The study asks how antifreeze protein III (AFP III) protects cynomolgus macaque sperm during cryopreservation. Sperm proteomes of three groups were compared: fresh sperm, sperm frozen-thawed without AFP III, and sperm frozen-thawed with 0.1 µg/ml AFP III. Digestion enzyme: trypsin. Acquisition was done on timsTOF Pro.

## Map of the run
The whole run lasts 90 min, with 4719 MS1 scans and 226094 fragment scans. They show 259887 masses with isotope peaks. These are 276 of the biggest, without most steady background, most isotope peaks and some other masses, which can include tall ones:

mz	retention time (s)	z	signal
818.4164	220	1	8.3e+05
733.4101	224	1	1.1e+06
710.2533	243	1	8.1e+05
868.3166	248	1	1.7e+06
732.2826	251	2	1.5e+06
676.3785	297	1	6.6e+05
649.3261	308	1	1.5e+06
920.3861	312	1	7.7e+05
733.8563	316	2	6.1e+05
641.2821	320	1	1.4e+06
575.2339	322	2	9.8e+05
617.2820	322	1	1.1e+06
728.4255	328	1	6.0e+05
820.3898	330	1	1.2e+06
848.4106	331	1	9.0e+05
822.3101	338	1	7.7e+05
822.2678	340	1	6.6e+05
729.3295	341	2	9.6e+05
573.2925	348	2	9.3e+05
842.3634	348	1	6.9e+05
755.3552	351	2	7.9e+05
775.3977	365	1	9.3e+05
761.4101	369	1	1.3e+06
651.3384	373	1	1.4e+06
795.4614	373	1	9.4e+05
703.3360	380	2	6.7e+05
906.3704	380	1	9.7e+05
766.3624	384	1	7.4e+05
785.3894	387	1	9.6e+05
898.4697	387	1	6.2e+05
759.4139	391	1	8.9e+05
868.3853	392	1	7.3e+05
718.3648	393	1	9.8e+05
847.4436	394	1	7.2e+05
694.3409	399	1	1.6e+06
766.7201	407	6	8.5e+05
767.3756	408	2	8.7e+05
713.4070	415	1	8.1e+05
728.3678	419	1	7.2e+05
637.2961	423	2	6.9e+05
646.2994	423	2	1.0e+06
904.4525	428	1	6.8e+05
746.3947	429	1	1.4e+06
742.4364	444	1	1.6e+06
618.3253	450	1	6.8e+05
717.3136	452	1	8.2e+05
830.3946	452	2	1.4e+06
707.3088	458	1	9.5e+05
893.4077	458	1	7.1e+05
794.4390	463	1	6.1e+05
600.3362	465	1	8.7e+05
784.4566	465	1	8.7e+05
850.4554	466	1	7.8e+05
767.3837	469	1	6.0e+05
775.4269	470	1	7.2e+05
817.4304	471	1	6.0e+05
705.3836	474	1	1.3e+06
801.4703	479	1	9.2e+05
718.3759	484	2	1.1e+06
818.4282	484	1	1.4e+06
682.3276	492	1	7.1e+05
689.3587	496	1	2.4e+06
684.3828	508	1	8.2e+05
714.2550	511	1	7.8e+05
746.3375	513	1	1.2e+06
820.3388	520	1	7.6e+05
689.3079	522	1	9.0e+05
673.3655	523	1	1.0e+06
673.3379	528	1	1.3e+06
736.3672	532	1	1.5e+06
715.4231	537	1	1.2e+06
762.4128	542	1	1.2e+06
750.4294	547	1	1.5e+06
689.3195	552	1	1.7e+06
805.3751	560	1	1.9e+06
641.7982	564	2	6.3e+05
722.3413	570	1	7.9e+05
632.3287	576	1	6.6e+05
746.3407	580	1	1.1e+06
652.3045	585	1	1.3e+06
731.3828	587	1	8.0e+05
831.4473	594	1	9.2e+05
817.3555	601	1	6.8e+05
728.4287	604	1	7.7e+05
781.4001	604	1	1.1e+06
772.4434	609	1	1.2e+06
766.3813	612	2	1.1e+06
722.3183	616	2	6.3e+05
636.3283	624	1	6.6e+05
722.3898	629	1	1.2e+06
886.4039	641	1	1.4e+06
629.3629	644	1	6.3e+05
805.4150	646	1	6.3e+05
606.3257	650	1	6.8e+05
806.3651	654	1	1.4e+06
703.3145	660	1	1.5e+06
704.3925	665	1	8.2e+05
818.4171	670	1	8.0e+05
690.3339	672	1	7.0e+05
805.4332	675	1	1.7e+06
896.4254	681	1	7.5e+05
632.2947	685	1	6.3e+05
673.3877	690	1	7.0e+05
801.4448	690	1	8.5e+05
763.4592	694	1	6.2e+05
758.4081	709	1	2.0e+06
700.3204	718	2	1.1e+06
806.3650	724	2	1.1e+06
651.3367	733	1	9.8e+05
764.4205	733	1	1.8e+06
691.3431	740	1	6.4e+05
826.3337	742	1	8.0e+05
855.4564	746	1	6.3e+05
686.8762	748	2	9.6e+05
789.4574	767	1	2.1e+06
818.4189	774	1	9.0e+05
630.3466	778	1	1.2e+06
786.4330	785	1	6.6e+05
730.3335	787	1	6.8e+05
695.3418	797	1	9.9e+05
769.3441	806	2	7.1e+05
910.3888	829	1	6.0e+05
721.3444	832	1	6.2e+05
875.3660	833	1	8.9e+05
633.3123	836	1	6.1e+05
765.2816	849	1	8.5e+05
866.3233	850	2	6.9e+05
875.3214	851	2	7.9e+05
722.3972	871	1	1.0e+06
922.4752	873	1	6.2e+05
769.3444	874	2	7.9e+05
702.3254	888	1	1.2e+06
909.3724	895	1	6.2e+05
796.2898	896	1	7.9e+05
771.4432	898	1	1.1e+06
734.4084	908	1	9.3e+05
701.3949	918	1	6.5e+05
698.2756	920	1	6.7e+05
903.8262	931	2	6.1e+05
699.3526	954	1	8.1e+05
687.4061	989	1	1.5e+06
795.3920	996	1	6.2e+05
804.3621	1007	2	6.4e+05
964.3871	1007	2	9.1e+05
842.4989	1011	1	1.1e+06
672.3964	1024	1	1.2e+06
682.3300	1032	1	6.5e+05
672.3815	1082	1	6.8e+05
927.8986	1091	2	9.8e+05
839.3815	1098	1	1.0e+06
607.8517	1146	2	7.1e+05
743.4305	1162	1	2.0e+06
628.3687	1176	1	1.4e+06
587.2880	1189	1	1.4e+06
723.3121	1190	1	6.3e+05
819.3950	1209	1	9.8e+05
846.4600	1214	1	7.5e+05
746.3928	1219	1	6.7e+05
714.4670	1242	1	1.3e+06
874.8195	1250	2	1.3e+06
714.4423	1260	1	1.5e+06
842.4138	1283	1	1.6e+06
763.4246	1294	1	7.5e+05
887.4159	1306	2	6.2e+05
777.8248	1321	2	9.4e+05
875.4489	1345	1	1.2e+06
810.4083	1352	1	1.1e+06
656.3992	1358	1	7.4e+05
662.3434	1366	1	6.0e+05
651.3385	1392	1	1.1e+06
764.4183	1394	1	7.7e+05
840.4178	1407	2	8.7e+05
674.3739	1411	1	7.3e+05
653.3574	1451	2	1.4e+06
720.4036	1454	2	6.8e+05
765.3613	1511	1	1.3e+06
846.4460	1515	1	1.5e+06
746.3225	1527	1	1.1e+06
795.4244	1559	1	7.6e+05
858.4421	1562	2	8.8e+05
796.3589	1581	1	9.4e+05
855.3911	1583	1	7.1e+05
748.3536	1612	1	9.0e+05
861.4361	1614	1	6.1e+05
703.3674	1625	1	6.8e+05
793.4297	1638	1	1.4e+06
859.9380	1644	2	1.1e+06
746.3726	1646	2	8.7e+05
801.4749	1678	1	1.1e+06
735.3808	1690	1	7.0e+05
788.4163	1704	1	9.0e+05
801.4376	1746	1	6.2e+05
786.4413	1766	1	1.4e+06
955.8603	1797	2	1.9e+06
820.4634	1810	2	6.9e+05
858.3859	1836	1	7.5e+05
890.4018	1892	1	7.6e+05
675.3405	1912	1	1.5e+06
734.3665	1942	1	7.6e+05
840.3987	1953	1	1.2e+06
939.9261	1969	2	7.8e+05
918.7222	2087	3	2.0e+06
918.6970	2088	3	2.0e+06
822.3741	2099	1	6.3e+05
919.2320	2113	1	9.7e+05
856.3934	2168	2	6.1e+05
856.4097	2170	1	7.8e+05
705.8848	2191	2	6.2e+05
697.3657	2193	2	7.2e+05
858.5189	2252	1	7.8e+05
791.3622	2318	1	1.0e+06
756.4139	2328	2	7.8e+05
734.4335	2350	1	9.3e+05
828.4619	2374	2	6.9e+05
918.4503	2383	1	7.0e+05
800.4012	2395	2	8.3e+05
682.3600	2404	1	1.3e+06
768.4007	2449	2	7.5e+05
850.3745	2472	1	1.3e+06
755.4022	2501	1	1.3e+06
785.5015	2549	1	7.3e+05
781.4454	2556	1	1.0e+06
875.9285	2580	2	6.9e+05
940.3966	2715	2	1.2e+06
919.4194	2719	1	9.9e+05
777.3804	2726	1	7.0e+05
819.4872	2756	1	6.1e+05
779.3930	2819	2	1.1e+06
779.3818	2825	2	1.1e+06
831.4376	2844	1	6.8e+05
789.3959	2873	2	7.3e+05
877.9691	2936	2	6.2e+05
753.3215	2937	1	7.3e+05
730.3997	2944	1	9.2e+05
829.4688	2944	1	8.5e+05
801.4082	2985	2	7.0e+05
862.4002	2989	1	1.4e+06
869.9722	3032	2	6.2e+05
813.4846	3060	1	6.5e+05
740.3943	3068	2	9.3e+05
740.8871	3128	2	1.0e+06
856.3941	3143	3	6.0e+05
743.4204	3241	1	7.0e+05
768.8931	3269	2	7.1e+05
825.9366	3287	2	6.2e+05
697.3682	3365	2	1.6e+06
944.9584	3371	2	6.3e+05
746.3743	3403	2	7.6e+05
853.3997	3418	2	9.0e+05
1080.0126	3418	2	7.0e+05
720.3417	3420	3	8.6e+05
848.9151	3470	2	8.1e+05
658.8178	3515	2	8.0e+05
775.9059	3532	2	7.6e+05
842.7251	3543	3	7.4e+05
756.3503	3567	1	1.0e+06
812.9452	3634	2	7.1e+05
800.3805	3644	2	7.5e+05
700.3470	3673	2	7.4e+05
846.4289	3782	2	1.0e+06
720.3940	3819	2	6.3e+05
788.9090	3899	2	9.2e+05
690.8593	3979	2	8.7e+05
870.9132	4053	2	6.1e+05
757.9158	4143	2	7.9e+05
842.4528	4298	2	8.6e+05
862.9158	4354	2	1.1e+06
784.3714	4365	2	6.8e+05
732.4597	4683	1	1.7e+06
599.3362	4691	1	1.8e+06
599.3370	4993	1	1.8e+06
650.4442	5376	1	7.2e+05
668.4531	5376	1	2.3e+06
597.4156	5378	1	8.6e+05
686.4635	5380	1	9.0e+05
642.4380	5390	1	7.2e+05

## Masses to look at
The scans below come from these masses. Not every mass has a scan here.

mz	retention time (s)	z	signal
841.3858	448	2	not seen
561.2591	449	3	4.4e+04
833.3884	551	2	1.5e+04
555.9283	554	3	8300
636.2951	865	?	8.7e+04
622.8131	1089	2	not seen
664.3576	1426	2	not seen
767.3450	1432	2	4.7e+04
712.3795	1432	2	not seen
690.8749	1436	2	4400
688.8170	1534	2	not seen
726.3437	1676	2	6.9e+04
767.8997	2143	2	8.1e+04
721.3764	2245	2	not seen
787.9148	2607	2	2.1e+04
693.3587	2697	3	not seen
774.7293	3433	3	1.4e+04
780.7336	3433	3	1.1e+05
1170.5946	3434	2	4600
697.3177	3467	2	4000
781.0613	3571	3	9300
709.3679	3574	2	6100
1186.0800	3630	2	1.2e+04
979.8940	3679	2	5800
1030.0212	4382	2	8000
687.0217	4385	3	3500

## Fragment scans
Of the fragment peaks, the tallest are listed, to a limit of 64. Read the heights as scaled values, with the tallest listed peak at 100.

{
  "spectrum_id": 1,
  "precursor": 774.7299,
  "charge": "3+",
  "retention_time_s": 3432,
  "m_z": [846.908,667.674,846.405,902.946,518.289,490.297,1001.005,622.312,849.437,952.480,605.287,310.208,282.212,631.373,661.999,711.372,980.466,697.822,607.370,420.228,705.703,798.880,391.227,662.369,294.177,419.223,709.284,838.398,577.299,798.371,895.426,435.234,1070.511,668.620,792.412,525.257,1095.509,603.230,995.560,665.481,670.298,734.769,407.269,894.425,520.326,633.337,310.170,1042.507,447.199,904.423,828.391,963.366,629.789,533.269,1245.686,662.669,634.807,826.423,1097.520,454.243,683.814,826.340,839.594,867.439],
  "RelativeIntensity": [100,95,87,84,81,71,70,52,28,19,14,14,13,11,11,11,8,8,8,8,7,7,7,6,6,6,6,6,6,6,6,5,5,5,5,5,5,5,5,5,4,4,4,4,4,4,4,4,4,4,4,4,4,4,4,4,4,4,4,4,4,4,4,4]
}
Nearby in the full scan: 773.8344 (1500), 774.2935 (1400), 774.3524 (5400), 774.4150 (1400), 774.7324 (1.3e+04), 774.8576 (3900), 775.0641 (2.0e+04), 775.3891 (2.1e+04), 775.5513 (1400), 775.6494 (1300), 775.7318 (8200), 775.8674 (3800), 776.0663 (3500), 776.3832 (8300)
Best candidate: (pyro)-EPIPVLPTVHYNMGGIPTNYK
How sure: moderate, 75%
Fragment annotation:
294.18 → a3
310.17 → y2
310.21 → internal-IPV
391.23 → a4
419.22 → b4
490.30 → a5
518.29 → b5
525.26 → y4
605.29 → y5-NH3
607.37 → internal-PVLPTV
622.31 → y5
631.37 → b6
667.67 → y18³⁺
697.82 → y12²⁺
792.41 → y7
846.41 → y15²⁺
846.91 → y15²⁺ isotope
849.44 → y8
894.43 → y16-NH3²⁺
902.95 → y16²⁺
952.48 → y17²⁺
980.47 → y9
1001.01 → y18²⁺

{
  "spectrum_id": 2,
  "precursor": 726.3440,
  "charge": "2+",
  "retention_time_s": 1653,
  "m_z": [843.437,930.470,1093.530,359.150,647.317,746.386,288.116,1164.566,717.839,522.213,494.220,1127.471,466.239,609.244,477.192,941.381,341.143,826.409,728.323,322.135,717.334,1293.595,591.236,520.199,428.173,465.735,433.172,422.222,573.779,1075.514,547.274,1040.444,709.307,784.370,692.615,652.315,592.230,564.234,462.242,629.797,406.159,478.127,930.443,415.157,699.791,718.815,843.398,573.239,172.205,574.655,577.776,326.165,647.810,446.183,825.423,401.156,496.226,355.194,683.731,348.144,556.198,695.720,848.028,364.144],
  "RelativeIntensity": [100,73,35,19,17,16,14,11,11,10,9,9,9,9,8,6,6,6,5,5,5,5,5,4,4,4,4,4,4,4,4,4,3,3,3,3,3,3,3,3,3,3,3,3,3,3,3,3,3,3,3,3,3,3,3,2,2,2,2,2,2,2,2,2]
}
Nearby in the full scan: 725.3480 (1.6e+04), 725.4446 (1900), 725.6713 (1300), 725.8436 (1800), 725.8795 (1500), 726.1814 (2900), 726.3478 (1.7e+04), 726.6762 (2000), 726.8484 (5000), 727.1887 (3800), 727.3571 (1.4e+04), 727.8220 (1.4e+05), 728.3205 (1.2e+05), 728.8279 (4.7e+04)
Best candidate: SAEAYSPVANTWR
How sure: very high, 99%
Fragment annotation:
288.12 → b3
322.14 → internal-AYS
341.14 → b4-H2O
355.19 → internal-SPVA
359.15 → b4
364.14 → internal-EAY
422.22 → y7²⁺
462.24 → y3
465.74 → y8²⁺
494.22 → a5
522.21 → b5
547.27 → y9²⁺
573.78 → y10-H2O²⁺
591.24 → b6-H2O
609.24 → b6
647.32 → y5
717.33 → precursor-H2O²⁺
746.39 → y6
825.42 → y7-H2O
826.41 → y7-NH3
843.44 → y7
930.47 → y8
1075.51 → y9-H2O
1093.53 → y9
1164.57 → y10
1293.60 → y11

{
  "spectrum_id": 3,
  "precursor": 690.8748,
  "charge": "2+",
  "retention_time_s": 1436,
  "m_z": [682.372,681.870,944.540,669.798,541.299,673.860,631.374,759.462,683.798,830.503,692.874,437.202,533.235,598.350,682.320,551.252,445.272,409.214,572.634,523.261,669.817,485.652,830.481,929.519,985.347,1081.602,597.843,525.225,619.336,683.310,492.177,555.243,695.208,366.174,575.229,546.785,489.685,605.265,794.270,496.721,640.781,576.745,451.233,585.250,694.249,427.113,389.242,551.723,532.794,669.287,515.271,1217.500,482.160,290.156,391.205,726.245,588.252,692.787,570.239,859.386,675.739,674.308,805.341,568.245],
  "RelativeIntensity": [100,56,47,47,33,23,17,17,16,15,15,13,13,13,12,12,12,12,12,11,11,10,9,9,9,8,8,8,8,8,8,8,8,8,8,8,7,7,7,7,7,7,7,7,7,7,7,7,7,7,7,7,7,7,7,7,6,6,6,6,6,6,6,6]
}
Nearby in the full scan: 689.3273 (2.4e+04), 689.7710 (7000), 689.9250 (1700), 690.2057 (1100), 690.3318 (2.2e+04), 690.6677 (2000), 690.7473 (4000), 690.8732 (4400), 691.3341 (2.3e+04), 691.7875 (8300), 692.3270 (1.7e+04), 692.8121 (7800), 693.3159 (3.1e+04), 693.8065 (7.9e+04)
Best candidate: EGLHNAKEILTR
How sure: very high, 99%
Fragment annotation:
389.24 → y3
409.21 → a4
437.20 → b4
451.23 → internal-HNAK
523.26 → a5
532.79 → y9-NH3²⁺
533.24 → b5-H2O
541.30 → y9²⁺
551.25 → b5
597.84 → y10²⁺
605.27 → b6-NH3
631.37 → y5
681.87 → precursor-H2O²⁺
682.37 → precursor-NH3²⁺
759.46 → y6
830.50 → y7
944.54 → y8
1081.60 → y9

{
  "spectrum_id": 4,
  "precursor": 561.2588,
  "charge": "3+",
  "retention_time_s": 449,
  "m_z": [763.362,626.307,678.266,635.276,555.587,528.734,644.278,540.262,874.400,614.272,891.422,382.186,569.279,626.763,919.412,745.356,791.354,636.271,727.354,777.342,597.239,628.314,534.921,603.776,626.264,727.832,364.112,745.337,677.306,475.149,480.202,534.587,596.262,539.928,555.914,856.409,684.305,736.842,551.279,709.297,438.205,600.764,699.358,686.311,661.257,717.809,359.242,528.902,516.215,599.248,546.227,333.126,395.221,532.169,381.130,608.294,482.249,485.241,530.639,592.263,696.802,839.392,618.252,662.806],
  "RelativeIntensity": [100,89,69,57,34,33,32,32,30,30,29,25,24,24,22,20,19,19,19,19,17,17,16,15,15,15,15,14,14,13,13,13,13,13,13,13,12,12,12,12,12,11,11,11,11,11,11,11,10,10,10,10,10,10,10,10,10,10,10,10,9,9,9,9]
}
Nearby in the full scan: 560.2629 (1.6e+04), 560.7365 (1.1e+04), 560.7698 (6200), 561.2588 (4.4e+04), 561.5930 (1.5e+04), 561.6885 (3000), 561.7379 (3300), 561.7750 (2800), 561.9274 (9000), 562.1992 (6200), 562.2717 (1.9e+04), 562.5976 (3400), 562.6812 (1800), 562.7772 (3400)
Best candidate: KGETM(ox)DLQHGSSFTK
How sure: very high, 99%
Fragment annotation:
364.11 → internal-TM(ox)D
382.19 → y7²⁺
395.22 → y3
482.25 → y4
528.73 → b9²⁺
539.93 → precursor-CH4SO³⁺
546.23 → b5-NH3
551.28 → y5-H2O
555.59 → precursor-NH3³⁺
569.28 → y5
600.76 → b11²⁺
608.29 → y6-H2O
614.27 → b6-CH4SO
626.31 → y6
635.28 → b12-H2O²⁺
644.28 → b12²⁺
678.27 → b6
684.31 → y12²⁺
709.30 → b13-NH3²⁺
717.81 → b13²⁺
727.35 → b7-CH4SO
745.34 → y14-CH4SO²⁺
745.36 → y7-H2O
763.36 → y7
777.34 → y14²⁺
791.35 → b7
874.40 → y8-NH3
891.42 → y8
919.41 → b8

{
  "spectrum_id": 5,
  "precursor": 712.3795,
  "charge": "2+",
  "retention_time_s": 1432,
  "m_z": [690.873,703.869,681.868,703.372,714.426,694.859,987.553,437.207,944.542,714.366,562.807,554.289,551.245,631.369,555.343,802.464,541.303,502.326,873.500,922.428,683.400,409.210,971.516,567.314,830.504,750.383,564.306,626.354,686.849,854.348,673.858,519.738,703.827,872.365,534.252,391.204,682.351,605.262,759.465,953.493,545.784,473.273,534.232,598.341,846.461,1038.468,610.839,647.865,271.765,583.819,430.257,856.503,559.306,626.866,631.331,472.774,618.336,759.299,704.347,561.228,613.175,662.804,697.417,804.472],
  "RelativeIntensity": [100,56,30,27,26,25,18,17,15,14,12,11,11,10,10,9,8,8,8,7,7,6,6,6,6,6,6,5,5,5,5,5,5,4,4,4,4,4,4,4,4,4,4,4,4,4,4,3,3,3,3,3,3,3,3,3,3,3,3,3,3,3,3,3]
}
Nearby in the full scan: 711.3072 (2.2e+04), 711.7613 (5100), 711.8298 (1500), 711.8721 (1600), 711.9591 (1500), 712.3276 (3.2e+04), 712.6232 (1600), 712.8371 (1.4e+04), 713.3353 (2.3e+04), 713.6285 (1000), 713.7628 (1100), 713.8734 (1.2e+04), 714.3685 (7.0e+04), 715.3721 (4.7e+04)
Relative to scan 3, this peptide measures about 43.01 Da heavier. The peaks in common include scan 3's b4, b5 and y5. Shifted by that mass, divided by the ion's charge: that scan's y6 to 802.46, y7 to 873.50, y8 to 987.55, y9²⁺ to 562.81.
Best candidate: EGLHNAK(carb)EILTR
How sure: high, 90%
Fragment annotation:
437.21 → b4
502.33 → y4
534.23 → b5-NH3
551.25 → b5
554.29 → y9-NH3²⁺
562.81 → y9²⁺
605.26 → b6-NH3
610.84 → y10-NH3²⁺
631.37 → y5
647.87 → y11²⁺
703.37 → precursor-H2O²⁺
703.87 → precursor-NH3²⁺
802.46 → y6
873.50 → y7
922.43 → b8
987.55 → y8

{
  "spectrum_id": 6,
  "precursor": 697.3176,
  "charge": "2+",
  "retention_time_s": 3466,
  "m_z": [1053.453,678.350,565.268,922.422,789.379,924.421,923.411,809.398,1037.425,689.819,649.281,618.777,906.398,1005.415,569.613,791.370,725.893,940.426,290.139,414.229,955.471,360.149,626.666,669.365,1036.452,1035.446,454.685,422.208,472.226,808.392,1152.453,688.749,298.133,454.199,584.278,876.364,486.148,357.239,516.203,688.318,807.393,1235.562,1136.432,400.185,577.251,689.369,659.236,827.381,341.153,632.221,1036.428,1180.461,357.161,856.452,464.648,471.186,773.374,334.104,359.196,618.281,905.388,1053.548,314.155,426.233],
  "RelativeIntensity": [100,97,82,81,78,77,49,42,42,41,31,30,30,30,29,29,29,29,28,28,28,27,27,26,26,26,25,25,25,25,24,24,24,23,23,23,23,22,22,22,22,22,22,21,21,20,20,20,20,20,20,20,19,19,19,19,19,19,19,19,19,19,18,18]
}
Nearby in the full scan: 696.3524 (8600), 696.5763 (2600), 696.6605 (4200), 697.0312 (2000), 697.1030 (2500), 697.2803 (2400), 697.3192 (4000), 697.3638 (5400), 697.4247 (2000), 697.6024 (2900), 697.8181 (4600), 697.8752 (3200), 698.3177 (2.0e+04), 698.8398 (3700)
Best candidate: ASS(-h2o)IMDELFQDR
How sure: very low, 35%
Fragment annotation:
290.14 → y2
400.19 → y3-H2O
454.20 → b5-H2O
472.23 → b5
565.27 → y4
618.28 → y10²⁺
678.35 → y5
688.32 → precursor-H2O²⁺
789.38 → y6-H2O
807.39 → y6
905.39 → y7-NH3
922.42 → y7
1035.45 → y8-H2O
1036.43 → y8-NH3
1036.45 → y8-H2O isotope
1053.45 → y8
1235.56 → y10

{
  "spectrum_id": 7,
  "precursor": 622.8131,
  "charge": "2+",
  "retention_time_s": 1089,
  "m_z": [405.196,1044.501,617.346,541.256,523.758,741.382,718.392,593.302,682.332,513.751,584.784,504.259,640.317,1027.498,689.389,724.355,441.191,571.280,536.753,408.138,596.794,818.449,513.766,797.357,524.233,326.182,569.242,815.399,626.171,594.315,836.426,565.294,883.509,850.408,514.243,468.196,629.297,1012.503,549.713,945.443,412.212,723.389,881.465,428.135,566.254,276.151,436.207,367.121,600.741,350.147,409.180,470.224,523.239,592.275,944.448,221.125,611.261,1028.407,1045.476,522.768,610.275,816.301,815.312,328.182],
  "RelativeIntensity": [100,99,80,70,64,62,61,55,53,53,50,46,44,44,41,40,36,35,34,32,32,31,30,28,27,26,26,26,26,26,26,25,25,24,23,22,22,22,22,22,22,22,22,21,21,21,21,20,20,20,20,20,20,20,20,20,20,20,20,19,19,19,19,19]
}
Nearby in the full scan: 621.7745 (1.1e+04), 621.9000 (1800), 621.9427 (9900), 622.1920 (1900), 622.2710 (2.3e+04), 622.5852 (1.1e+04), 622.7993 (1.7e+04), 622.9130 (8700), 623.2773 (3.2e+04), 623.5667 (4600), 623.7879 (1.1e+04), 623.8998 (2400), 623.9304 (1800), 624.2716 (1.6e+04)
Best candidate: SLQTD(-h2o)TIVEEK
How sure: moderate, 70%
Not ruled out: SLQT(-h2o)DTIVEEK [very low, 15%]
Localization is not certain.
Fragment annotation, assuming the first:
276.15 → y2
405.20 → y3
412.21 → b4-H2O
504.26 → y4
513.77 → y9-H2O²⁺
514.24 → y9-NH3²⁺
522.77 → y9²⁺
610.28 → b6-H2O
611.26 → b6-NH3
617.35 → y5
718.39 → y6
724.36 → b7-NH3
741.38 → b7
815.40 → y7
1027.50 → y9-NH3
1044.50 → y9

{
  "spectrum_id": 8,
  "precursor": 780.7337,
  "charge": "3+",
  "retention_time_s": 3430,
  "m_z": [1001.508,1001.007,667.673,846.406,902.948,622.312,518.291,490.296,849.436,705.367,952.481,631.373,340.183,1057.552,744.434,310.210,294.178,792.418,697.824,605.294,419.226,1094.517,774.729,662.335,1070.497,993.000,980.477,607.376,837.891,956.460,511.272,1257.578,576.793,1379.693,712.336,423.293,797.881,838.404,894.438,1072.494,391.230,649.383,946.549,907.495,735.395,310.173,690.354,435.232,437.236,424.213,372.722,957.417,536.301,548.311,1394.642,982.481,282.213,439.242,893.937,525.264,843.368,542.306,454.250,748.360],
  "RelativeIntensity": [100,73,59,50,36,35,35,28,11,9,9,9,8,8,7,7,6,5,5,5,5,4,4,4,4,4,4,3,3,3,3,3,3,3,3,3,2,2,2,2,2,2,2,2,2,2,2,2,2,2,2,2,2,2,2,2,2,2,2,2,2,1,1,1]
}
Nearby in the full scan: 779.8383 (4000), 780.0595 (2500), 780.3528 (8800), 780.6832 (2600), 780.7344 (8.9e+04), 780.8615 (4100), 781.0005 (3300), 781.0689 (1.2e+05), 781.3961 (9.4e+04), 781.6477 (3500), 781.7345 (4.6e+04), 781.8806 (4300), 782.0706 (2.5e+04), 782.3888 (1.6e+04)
Best candidate: EPIPVLPTVHYNMGGIPTNYK
How sure: very high, 99%
Fragment annotation:
310.17 → y2
310.21 → internal-IPV
340.18 → b3
419.23 → b4-H2O
423.29 → internal-IPVL
424.21 → y3
435.23 → internal-PTVH
437.24 → b4
518.29 → b5-H2O
525.26 → y4
536.30 → b5
542.31 → b10²⁺
605.29 → y5-NH3
607.38 → internal-PVLPTV
622.31 → y5
631.37 → b6-H2O
649.38 → b6
667.67 → y18³⁺
697.82 → y12²⁺
705.37 → y19³⁺
712.34 → internal-PTVHYN
735.40 → y6
774.73 → precursor-H2O³⁺
792.42 → y7
797.88 → y14²⁺
837.89 → y15-NH3²⁺
846.41 → y15²⁺
849.44 → y8
893.94 → y16-H2O²⁺
894.44 → y16-NH3²⁺
902.95 → y16²⁺
946.55 → b9
952.48 → y17²⁺
980.48 → y9
1001.01 → y18²⁺
1001.51 → y18²⁺ isotope
1057.55 → y19²⁺
1094.52 → y10
1257.58 → y11
1394.64 → y12

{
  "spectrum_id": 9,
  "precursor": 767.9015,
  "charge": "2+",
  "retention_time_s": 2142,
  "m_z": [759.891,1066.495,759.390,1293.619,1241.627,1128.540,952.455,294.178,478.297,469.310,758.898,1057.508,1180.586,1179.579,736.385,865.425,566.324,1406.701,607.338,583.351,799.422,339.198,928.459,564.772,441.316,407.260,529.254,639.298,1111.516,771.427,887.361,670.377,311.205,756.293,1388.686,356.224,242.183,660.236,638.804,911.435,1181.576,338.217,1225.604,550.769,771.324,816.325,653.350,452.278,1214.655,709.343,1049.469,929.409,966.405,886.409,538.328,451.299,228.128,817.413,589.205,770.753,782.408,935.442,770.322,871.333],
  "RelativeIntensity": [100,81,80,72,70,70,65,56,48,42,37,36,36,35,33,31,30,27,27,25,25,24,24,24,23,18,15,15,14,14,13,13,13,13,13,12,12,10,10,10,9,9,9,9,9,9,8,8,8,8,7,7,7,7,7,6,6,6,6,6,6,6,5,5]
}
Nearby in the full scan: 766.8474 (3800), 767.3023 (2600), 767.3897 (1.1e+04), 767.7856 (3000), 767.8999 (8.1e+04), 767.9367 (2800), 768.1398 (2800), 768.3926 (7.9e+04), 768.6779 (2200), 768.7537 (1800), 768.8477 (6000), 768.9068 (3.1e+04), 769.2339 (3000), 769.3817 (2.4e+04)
Best candidate: KINLNSEEEALFK
How sure: very high, 99%
Fragment annotation:
242.18 → b2
294.18 → y2
338.22 → b3-H2O
339.20 → b3-NH3
356.22 → b3
407.26 → y3
441.32 → a4
451.30 → b4-H2O
452.28 → b4-NH3
469.31 → b4
478.30 → y4
529.25 → b9²⁺
564.77 → b10²⁺
566.32 → b5-NH3
583.35 → b5
607.34 → y5
638.80 → y11-NH3²⁺
653.35 → b6-NH3
670.38 → b6
736.39 → y6
758.90 → precursor-H2O²⁺
759.39 → precursor-NH3²⁺
759.89 → precursor-NH3²⁺ isotope
771.43 → a7
782.41 → b7-NH3
799.42 → b7
865.43 → y7
911.44 → b8-NH3
928.46 → b8
952.46 → y8
1049.47 → y9-NH3
1057.51 → b9
1066.50 → y9
1111.52 → b10-NH3
1128.54 → b10
1179.58 → y10
1180.59 → y10 isotope
1241.63 → b11
1293.62 → y11
1388.69 → b12
1406.70 → y12

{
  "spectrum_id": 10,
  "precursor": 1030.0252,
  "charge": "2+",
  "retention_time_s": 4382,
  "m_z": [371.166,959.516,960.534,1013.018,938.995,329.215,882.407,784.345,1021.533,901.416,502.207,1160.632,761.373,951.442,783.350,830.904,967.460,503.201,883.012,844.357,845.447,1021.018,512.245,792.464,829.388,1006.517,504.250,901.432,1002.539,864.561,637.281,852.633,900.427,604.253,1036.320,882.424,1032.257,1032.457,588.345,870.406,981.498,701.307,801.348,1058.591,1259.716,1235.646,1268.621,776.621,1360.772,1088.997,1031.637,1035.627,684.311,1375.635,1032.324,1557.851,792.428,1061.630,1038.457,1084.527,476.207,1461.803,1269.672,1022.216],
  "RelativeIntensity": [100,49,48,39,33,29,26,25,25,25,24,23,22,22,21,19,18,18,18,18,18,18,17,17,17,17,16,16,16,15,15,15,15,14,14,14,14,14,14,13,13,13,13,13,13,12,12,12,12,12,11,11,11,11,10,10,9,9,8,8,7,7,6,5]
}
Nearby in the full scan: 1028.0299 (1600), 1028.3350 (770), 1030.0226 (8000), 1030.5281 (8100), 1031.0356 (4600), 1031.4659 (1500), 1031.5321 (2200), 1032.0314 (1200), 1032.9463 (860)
Best candidate: PSWMPTTVTVPAGFTLPTR
How sure: high, 90%
Fragment annotation:
371.17 → b3
502.21 → b4
783.35 → b7-H2O
801.35 → b7
845.45 → y8-NH3
882.42 → b8-H2O
900.43 → b8
901.43 → b8 isotope
959.52 → y9
981.50 → y18²⁺
1021.02 → precursor-H2O²⁺
1021.53 → precursor-NH3²⁺
1058.59 → y10
1268.62 → b12
1557.85 → y15

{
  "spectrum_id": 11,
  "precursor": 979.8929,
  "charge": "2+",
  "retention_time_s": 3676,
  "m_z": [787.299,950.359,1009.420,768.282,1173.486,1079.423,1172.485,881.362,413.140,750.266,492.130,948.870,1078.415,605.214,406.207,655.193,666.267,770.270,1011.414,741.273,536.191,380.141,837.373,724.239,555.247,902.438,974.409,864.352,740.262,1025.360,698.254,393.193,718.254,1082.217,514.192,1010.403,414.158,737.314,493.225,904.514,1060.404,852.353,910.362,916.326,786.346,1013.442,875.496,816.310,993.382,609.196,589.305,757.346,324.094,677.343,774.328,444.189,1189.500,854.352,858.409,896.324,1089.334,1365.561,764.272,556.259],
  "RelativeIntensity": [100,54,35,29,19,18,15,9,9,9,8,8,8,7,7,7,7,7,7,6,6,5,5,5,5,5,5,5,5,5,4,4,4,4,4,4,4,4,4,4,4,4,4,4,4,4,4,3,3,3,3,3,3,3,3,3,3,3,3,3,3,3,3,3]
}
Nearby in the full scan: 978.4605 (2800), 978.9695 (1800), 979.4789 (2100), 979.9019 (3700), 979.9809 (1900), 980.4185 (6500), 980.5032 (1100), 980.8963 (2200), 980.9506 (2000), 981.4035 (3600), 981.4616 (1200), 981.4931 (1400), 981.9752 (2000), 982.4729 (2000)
Best candidate: IC(cam)DTDYIQYPNYC(cam)SF
How sure: high, 90%
Fragment annotation:
380.14 → internal-TDY
413.14 → y3
493.23 → internal-TDYI
605.21 → b5
750.27 → b6-H2O
768.28 → b6
770.27 → y6-NH3
787.30 → y6
881.36 → b7
950.36 → y7
1009.42 → b8
1060.40 → y8-H2O
1078.42 → y8
1172.49 → b9
1173.49 → y9-H2O
1365.56 → b11-H2O

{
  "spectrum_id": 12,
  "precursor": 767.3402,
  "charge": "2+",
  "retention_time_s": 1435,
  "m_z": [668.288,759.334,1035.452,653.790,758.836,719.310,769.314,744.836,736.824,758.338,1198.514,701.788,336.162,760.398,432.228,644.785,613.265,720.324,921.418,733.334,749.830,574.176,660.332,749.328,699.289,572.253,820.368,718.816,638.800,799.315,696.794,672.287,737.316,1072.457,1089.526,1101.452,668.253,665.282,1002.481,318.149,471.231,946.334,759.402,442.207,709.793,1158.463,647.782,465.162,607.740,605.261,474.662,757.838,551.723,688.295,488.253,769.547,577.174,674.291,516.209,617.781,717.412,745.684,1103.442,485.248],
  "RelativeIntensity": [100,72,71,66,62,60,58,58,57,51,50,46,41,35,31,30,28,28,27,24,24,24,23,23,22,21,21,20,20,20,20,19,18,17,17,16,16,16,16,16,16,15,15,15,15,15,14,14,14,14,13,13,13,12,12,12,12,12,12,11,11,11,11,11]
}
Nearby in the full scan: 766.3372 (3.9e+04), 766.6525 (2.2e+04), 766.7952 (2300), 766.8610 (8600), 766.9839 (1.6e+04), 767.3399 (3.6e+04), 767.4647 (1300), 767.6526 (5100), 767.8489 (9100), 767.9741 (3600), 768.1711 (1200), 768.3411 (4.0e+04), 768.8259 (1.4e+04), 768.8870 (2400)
Best candidate: PTHYNTSWDWAR
How sure: very high, 99%
Fragment annotation:
318.15 → b3-H2O
336.16 → b3
432.23 → y3
551.72 → b9²⁺
613.27 → b5
668.29 → y10²⁺
709.79 → y11-H2O²⁺
718.82 → y11²⁺
733.33 → y5
758.34 → precursor-H2O²⁺
758.84 → precursor-NH3²⁺
759.33 → precursor-NH3²⁺ isotope
820.37 → y6
921.42 → y7
1035.45 → y8
1198.51 → y9

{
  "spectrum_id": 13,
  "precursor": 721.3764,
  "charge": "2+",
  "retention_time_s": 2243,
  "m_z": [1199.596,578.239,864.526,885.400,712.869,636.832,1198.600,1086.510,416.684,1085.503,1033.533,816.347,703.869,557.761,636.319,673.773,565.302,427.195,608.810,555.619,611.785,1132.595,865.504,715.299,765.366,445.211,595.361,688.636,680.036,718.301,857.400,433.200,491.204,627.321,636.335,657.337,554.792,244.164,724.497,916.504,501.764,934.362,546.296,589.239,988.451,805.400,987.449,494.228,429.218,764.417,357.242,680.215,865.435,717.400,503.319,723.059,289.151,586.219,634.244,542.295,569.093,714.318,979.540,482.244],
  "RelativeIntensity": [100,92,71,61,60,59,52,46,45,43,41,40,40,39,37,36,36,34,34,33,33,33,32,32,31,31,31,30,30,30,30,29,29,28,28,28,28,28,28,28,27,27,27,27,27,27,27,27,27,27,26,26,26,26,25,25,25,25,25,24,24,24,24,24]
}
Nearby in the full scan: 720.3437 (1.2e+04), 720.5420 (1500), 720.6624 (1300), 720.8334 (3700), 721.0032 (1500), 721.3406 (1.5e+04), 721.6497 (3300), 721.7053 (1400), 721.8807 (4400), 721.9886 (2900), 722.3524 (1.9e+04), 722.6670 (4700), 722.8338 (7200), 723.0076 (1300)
Best candidate: VAYEDHGITVLPK
How sure: very high, 99%
Fragment annotation:
244.16 → y2
357.24 → y3
445.21 → b4-H2O
546.30 → y10-NH3²⁺
554.79 → y10²⁺
578.24 → b5
627.32 → y11-H2O²⁺
636.34 → y11²⁺
712.87 → precursor-NH3²⁺
715.30 → b6
864.53 → y8
885.40 → b8
979.54 → y9
1085.50 → b10
1086.51 → b10 isotope
1198.60 → b11

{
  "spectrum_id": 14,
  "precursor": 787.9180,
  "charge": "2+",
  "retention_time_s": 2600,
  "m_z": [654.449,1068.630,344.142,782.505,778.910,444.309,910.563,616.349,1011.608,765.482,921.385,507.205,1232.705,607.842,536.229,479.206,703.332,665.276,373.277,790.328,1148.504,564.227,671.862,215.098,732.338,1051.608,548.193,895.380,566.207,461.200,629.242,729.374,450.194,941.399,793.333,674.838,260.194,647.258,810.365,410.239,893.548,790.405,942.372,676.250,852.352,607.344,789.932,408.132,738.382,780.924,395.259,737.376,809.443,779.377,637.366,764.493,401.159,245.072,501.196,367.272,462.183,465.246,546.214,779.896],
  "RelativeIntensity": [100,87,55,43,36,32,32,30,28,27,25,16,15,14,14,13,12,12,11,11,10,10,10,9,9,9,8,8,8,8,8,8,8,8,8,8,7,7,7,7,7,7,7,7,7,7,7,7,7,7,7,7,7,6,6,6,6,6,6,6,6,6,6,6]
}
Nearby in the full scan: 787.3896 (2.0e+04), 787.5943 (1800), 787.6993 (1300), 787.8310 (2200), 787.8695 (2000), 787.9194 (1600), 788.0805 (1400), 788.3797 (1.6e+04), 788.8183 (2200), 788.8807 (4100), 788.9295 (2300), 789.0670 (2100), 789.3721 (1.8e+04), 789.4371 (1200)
Best candidate: VDEYGTQQPIALLK
How sure: very high, 99%
Fragment annotation:
215.10 → b2
245.07 → internal-DE
260.19 → y2
344.14 → b3
373.28 → y3
395.26 → internal-PIAL
444.31 → y4
450.19 → internal-YGTQ
479.21 → a4
507.21 → b4
536.23 → a5
546.21 → b5-H2O
564.23 → b5
607.34 → y11-H2O²⁺
607.84 → y11-NH3²⁺
616.35 → y11²⁺
647.26 → b6-H2O
654.45 → y6
665.28 → b6
671.86 → y12-H2O²⁺
729.37 → y13-H2O²⁺
738.38 → y13²⁺
765.48 → y7-NH3
778.91 → precursor-H2O²⁺
782.51 → y7
793.33 → b7
910.56 → y8
921.39 → b8
1011.61 → y9
1051.61 → y10-NH3
1068.63 → y10

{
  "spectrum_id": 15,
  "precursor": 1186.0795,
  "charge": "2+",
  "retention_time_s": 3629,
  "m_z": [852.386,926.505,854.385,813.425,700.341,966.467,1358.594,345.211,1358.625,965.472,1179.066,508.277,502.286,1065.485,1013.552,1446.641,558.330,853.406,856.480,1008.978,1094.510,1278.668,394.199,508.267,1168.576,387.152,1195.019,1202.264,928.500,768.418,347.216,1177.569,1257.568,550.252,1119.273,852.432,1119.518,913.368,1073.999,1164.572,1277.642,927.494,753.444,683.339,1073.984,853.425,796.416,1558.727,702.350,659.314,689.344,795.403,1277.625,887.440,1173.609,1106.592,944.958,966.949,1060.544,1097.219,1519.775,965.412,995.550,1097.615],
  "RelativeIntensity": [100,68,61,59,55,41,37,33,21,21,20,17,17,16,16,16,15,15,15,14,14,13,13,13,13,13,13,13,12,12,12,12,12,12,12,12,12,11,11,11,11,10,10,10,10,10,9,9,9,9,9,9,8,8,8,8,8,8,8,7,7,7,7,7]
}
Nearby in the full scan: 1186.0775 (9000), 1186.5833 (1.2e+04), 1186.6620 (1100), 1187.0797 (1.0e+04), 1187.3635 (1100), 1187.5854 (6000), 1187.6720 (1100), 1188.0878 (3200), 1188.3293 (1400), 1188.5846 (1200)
Best candidate: IIEEQSLLSTYELPSC(cam)YPTK
How sure: very high, 99%
Fragment annotation:
345.21 → y3
508.28 → y4
700.34 → b6
795.40 → b7-H2O
796.42 → b7-NH3
813.43 → b7
852.39 → y7
926.51 → b8
965.47 → y8
995.55 → b9-H2O
1013.55 → b9
1094.51 → y9
1177.57 → precursor-NH3²⁺
1257.57 → y10
1277.64 → b11
1358.63 → y11
1519.78 → b13
1558.73 → y13

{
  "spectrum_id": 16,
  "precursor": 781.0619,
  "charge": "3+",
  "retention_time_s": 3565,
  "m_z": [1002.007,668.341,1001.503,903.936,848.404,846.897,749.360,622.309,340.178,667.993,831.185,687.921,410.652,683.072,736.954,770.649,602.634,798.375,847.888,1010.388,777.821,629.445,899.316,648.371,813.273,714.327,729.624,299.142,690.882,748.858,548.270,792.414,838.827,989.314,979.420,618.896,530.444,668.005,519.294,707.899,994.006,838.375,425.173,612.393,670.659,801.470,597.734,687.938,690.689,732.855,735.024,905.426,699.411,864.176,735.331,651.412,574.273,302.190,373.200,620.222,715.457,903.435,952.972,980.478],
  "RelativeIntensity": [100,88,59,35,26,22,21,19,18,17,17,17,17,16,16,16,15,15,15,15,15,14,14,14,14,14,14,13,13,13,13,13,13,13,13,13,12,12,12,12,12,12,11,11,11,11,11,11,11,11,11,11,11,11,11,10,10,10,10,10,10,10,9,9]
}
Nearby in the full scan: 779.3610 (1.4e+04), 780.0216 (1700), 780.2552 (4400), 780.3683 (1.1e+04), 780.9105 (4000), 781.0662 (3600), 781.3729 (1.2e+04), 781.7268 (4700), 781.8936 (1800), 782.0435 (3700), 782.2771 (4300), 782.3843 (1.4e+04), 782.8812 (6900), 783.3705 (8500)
Against scan 8, the neutral mass is about 0.98 Da heavier. The peaks in common include scan 8's b3, y5, y7 and y9. Moved by the same mass, divided by the ion's charge: scan 8's y14²⁺ to 798.38, y15²⁺ to 846.90, y16²⁺ to 903.44, y17²⁺ to 952.97, y18²⁺ to 1001.50.
Best candidate: EPIPVLPTVHYN(deam)MGGIPTNYK
How sure: high, 85%
Fragment annotation:
340.18 → b3
622.31 → y5
668.01 → y18³⁺
792.41 → y7
798.38 → y14²⁺
838.38 → y15-NH3²⁺
846.90 → y15²⁺
903.44 → y16²⁺
952.97 → y17²⁺
980.48 → y9
1001.50 → y18²⁺
1002.01 → y18²⁺ isotope

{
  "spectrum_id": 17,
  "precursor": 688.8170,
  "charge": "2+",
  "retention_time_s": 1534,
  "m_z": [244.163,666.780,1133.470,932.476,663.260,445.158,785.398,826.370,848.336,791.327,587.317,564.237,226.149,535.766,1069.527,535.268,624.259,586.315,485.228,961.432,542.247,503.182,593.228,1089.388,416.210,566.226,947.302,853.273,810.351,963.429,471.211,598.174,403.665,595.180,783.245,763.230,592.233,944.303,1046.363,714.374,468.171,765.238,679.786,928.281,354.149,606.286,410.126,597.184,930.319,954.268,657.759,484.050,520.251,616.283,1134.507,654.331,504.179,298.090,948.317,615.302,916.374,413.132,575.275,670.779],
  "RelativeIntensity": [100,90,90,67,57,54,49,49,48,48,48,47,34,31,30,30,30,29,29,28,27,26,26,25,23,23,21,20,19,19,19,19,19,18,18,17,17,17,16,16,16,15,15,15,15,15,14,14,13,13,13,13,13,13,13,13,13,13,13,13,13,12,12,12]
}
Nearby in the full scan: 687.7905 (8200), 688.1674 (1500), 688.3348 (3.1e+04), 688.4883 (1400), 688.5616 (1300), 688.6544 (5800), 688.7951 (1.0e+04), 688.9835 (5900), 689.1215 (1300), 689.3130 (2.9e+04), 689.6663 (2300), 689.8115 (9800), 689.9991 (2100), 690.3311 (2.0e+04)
Best candidate: FC(cam)HFAQGIGDPK
How sure: very high, 99%
Fragment annotation:
244.16 → y2
416.21 → y4
445.16 → b3
535.27 → y10²⁺
535.77 → y10²⁺ isotope
564.24 → a4
586.32 → y6
592.23 → b4
606.29 → y11-H2O²⁺
615.30 → y11²⁺
663.26 → b5
714.37 → y7
785.40 → y8
791.33 → b6
848.34 → b7
932.48 → y9
961.43 → b8
1069.53 → y10
1133.47 → b10

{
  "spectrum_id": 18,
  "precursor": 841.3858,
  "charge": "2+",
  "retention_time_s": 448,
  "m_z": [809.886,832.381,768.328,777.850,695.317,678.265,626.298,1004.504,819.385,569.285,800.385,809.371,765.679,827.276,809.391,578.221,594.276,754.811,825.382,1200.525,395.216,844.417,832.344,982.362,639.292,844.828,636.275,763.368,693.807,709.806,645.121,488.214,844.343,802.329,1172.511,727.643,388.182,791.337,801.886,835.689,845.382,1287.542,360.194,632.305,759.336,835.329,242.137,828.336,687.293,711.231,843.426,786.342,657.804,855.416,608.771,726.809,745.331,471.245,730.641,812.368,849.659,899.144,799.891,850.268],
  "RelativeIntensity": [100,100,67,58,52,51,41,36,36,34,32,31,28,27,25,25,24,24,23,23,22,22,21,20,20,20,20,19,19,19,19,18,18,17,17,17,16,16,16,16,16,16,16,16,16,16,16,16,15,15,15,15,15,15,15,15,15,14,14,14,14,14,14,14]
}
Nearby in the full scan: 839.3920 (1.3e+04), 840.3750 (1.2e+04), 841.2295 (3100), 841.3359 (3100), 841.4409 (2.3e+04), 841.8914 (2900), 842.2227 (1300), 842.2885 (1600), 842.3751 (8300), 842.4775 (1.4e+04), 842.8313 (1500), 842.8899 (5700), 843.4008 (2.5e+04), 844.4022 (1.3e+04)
Same neutral mass as scan 4, at another charge and at about the same time. The peaks in common include that scan's b6, b7, y3, y5, y6 and y7.
Best candidate: KGETM(ox)DLQHGSSFTK
How sure: low, 55%
Fragment annotation:
395.22 → y3
569.29 → y5
626.30 → y6
678.27 → b6
759.34 → b14-H2O²⁺
763.37 → y7
768.33 → b14²⁺
791.34 → b7
809.39 → precursor-CH4SO²⁺
832.38 → precursor-H2O²⁺
1004.50 → y9
1200.53 → b11
1287.54 → b12

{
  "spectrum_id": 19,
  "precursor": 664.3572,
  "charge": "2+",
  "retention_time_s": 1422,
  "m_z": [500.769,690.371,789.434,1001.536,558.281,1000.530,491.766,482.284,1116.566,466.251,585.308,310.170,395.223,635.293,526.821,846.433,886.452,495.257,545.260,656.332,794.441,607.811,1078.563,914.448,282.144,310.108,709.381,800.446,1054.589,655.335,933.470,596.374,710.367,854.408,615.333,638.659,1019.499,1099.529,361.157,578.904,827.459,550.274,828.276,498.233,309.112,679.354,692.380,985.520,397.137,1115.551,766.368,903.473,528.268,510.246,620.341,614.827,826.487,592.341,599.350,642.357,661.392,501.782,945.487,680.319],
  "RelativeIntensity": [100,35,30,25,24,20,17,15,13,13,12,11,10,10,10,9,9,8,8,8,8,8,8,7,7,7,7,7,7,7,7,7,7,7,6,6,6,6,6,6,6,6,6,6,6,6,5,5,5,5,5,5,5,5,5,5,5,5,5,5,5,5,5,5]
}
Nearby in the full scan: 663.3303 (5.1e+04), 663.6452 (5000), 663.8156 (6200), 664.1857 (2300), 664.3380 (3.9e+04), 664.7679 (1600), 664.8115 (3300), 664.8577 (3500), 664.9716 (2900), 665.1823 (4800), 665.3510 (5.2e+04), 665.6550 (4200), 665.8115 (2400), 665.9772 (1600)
Best candidate: VLDPNVAHHLGR
How sure: very high, 99%
Fragment annotation:
310.17 → b3-H2O
395.22 → y7²⁺
482.28 → y4
500.77 → y9²⁺
558.28 → y10²⁺
614.83 → y11²⁺
615.33 → y11²⁺ isotope
620.34 → b6-H2O
690.37 → y6
709.38 → b7
789.43 → y7
846.43 → b8
886.45 → y8-NH3
903.47 → y8
1000.53 → y9
1001.54 → y9 isotope
1078.56 → b10-H2O
1115.55 → y10

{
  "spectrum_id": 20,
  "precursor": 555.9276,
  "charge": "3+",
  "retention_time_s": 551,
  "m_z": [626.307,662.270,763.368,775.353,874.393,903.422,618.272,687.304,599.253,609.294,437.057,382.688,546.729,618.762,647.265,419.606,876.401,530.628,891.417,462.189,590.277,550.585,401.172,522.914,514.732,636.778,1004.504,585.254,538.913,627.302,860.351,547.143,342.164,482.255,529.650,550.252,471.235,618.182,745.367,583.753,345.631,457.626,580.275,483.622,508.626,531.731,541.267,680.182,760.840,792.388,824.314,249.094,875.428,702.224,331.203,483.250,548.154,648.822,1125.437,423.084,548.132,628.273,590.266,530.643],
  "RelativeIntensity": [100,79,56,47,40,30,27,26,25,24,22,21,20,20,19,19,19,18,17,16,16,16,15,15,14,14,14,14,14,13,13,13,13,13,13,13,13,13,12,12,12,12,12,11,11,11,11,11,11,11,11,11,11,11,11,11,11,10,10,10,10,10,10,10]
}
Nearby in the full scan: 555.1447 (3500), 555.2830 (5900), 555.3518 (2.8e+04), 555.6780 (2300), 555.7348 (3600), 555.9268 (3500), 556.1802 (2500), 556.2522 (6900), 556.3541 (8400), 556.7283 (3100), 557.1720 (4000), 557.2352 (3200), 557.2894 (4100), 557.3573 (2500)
Against scan 4, the neutral mass is about 15.99 Da lighter. The peaks in common include that scan's y4, y6, y7 and y8. Shifted by that mass: that scan's b6 to 662.27, b7 to 775.35, b8 to 903.42.
Best candidate: KGETMDLQHGSSFTK
How sure: high, 90%
Fragment annotation:
482.26 → y4
550.25 → precursor-NH3³⁺
550.59 → precursor-NH3³⁺ isotope
583.75 → b11-H2O²⁺
609.29 → y6-NH3
626.31 → y6
662.27 → b6
745.37 → y7-H2O
760.84 → y14-NH3²⁺
763.37 → y7
775.35 → b7
874.39 → y8-NH3
891.42 → y8
903.42 → b8
1004.50 → y9

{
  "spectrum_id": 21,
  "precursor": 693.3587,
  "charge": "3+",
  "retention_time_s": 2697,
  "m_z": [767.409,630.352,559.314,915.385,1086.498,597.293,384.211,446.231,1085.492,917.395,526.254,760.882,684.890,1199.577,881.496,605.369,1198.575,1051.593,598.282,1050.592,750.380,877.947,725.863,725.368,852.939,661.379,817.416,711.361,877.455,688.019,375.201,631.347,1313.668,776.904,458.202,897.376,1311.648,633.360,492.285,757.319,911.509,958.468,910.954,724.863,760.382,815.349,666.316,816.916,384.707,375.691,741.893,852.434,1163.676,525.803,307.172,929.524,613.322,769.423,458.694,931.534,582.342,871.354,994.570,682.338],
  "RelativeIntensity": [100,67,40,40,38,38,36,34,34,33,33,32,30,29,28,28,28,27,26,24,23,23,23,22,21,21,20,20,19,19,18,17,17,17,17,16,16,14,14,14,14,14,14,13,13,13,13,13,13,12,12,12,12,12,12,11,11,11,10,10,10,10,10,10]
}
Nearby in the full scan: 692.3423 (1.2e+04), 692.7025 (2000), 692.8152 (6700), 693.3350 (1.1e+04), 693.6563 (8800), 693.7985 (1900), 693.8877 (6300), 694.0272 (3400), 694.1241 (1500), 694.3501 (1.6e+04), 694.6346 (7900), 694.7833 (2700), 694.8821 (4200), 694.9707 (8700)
Best candidate: QT(-h2o)ISNAC(cam)GTIGLIHAIANNK
How sure: high, 85%
Fragment annotation:
307.17 → b3-H2O
375.20 → y3
375.69 → y7-NH3²⁺
384.21 → y7²⁺
446.23 → y4
525.80 → y10²⁺
526.25 → b5
559.31 → y5
582.34 → y11²⁺
597.29 → b6
613.32 → y6-NH3
630.35 → y6
661.38 → y13²⁺
724.86 → b14²⁺
725.37 → b14²⁺ isotope
725.86 → b14²⁺ 2nd isotope
750.38 → y7-NH3
757.32 → b7
760.38 → b15²⁺
767.41 → y7
776.90 → y15²⁺
816.92 → b16²⁺
817.42 → b16²⁺ isotope
852.43 → b17²⁺
852.94 → b17²⁺ isotope
877.46 → y17²⁺
897.38 → b9-H2O
915.39 → b9
1050.59 → y10
1051.59 → y10 isotope
1085.49 → b11
1086.50 → b11 isotope
1163.68 → y11
1198.58 → b12
1199.58 → b12 isotope
1311.65 → b13

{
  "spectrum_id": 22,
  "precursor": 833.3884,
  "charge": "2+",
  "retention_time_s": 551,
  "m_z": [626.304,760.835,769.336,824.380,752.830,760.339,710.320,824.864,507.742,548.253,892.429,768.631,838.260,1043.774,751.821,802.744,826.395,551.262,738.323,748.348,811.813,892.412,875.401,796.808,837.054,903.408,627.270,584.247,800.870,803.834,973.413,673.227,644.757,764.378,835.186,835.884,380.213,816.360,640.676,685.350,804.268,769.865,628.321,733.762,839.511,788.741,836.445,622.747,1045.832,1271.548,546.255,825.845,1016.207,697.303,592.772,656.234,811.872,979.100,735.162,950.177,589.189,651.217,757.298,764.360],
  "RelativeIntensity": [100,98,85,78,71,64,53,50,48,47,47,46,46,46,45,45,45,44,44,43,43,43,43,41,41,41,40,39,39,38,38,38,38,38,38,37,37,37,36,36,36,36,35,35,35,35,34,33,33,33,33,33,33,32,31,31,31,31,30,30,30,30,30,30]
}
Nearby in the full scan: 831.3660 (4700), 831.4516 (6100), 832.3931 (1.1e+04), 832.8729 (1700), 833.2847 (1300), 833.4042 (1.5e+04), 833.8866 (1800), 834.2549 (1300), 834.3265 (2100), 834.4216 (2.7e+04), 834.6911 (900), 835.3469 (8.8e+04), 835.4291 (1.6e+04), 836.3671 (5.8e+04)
Best candidate: KGETMDLQHGSSFTK
How sure: low, 45%
Fragment annotation:
551.26 → y10-H2O²⁺
584.25 → b11-NH3²⁺
626.30 → y6
627.27 → b12-H2O²⁺
751.82 → b14-NH3²⁺
760.34 → b14²⁺
760.84 → y14-NH3²⁺
769.34 → y14²⁺
824.38 → precursor-H2O²⁺
824.86 → precursor-NH3²⁺
903.41 → b8
1271.55 → b12

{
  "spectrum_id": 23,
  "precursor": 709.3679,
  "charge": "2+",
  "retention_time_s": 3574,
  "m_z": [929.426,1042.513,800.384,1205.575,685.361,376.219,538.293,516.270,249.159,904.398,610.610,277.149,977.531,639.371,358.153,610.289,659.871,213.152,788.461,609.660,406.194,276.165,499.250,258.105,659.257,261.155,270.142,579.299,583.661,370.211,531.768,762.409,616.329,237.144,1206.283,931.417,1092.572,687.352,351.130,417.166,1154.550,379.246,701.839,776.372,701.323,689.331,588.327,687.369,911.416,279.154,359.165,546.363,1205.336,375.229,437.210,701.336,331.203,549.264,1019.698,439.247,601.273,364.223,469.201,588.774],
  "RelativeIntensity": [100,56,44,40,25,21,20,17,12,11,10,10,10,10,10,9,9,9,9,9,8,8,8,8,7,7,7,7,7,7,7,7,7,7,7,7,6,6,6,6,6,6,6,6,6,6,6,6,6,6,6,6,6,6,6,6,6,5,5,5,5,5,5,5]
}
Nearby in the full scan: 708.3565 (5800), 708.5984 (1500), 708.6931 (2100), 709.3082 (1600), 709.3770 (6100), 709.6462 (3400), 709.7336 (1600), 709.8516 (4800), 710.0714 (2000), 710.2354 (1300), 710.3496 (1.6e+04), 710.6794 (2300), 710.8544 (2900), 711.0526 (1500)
Best candidate: VLYLEDFYVTR
How sure: very high, 99%
Fragment annotation:
276.17 → y2
375.23 → y3
376.22 → b3
406.19 → internal-YLE
538.29 → y4
685.36 → y5
800.38 → y6
911.42 → y7-H2O
929.43 → y7
1042.51 → y8
1205.58 → y9

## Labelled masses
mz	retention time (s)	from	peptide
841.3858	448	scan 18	KGETM(ox)DLQHGSSFTK (uncertain)
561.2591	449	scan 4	KGETM(ox)DLQHGSSFTK
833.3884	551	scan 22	KGETMDLQHGSSFTK (only a guess)
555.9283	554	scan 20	KGETMDLQHGSSFTK
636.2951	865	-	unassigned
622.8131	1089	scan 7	SLQTD(-h2o)TIVEEK (site uncertain)
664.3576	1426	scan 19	VLDPNVAHHLGR
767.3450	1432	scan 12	PTHYNTSWDWAR
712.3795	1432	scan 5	EGLHNAK(carb)EILTR
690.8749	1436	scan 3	EGLHNAKEILTR
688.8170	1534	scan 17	FC(cam)HFAQGIGDPK
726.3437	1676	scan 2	SAEAYSPVANTWR
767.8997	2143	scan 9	KINLNSEEEALFK
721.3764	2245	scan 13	VAYEDHGITVLPK
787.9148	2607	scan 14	VDEYGTQQPIALLK
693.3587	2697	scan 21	QT(-h2o)ISNAC(cam)GTIGLIHAIANNK
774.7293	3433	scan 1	(pyro)-EPIPVLPTVHYNMGGIPTNYK (uncertain)
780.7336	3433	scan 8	EPIPVLPTVHYNMGGIPTNYK
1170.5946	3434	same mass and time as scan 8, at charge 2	EPIPVLPTVHYNMGGIPTNYK
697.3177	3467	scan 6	ASS(-h2o)IMDELFQDR (only a guess)
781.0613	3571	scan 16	EPIPVLPTVHYN(deam)MGGIPTNYK
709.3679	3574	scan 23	VLYLEDFYVTR
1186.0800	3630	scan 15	IIEEQSLLSTYELPSC(cam)YPTK
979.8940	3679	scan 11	IC(cam)DTDYIQYPNYC(cam)SF
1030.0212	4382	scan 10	PSWMPTTVTVPAGFTLPTR
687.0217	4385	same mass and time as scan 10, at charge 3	PSWMPTTVTVPAGFTLPTR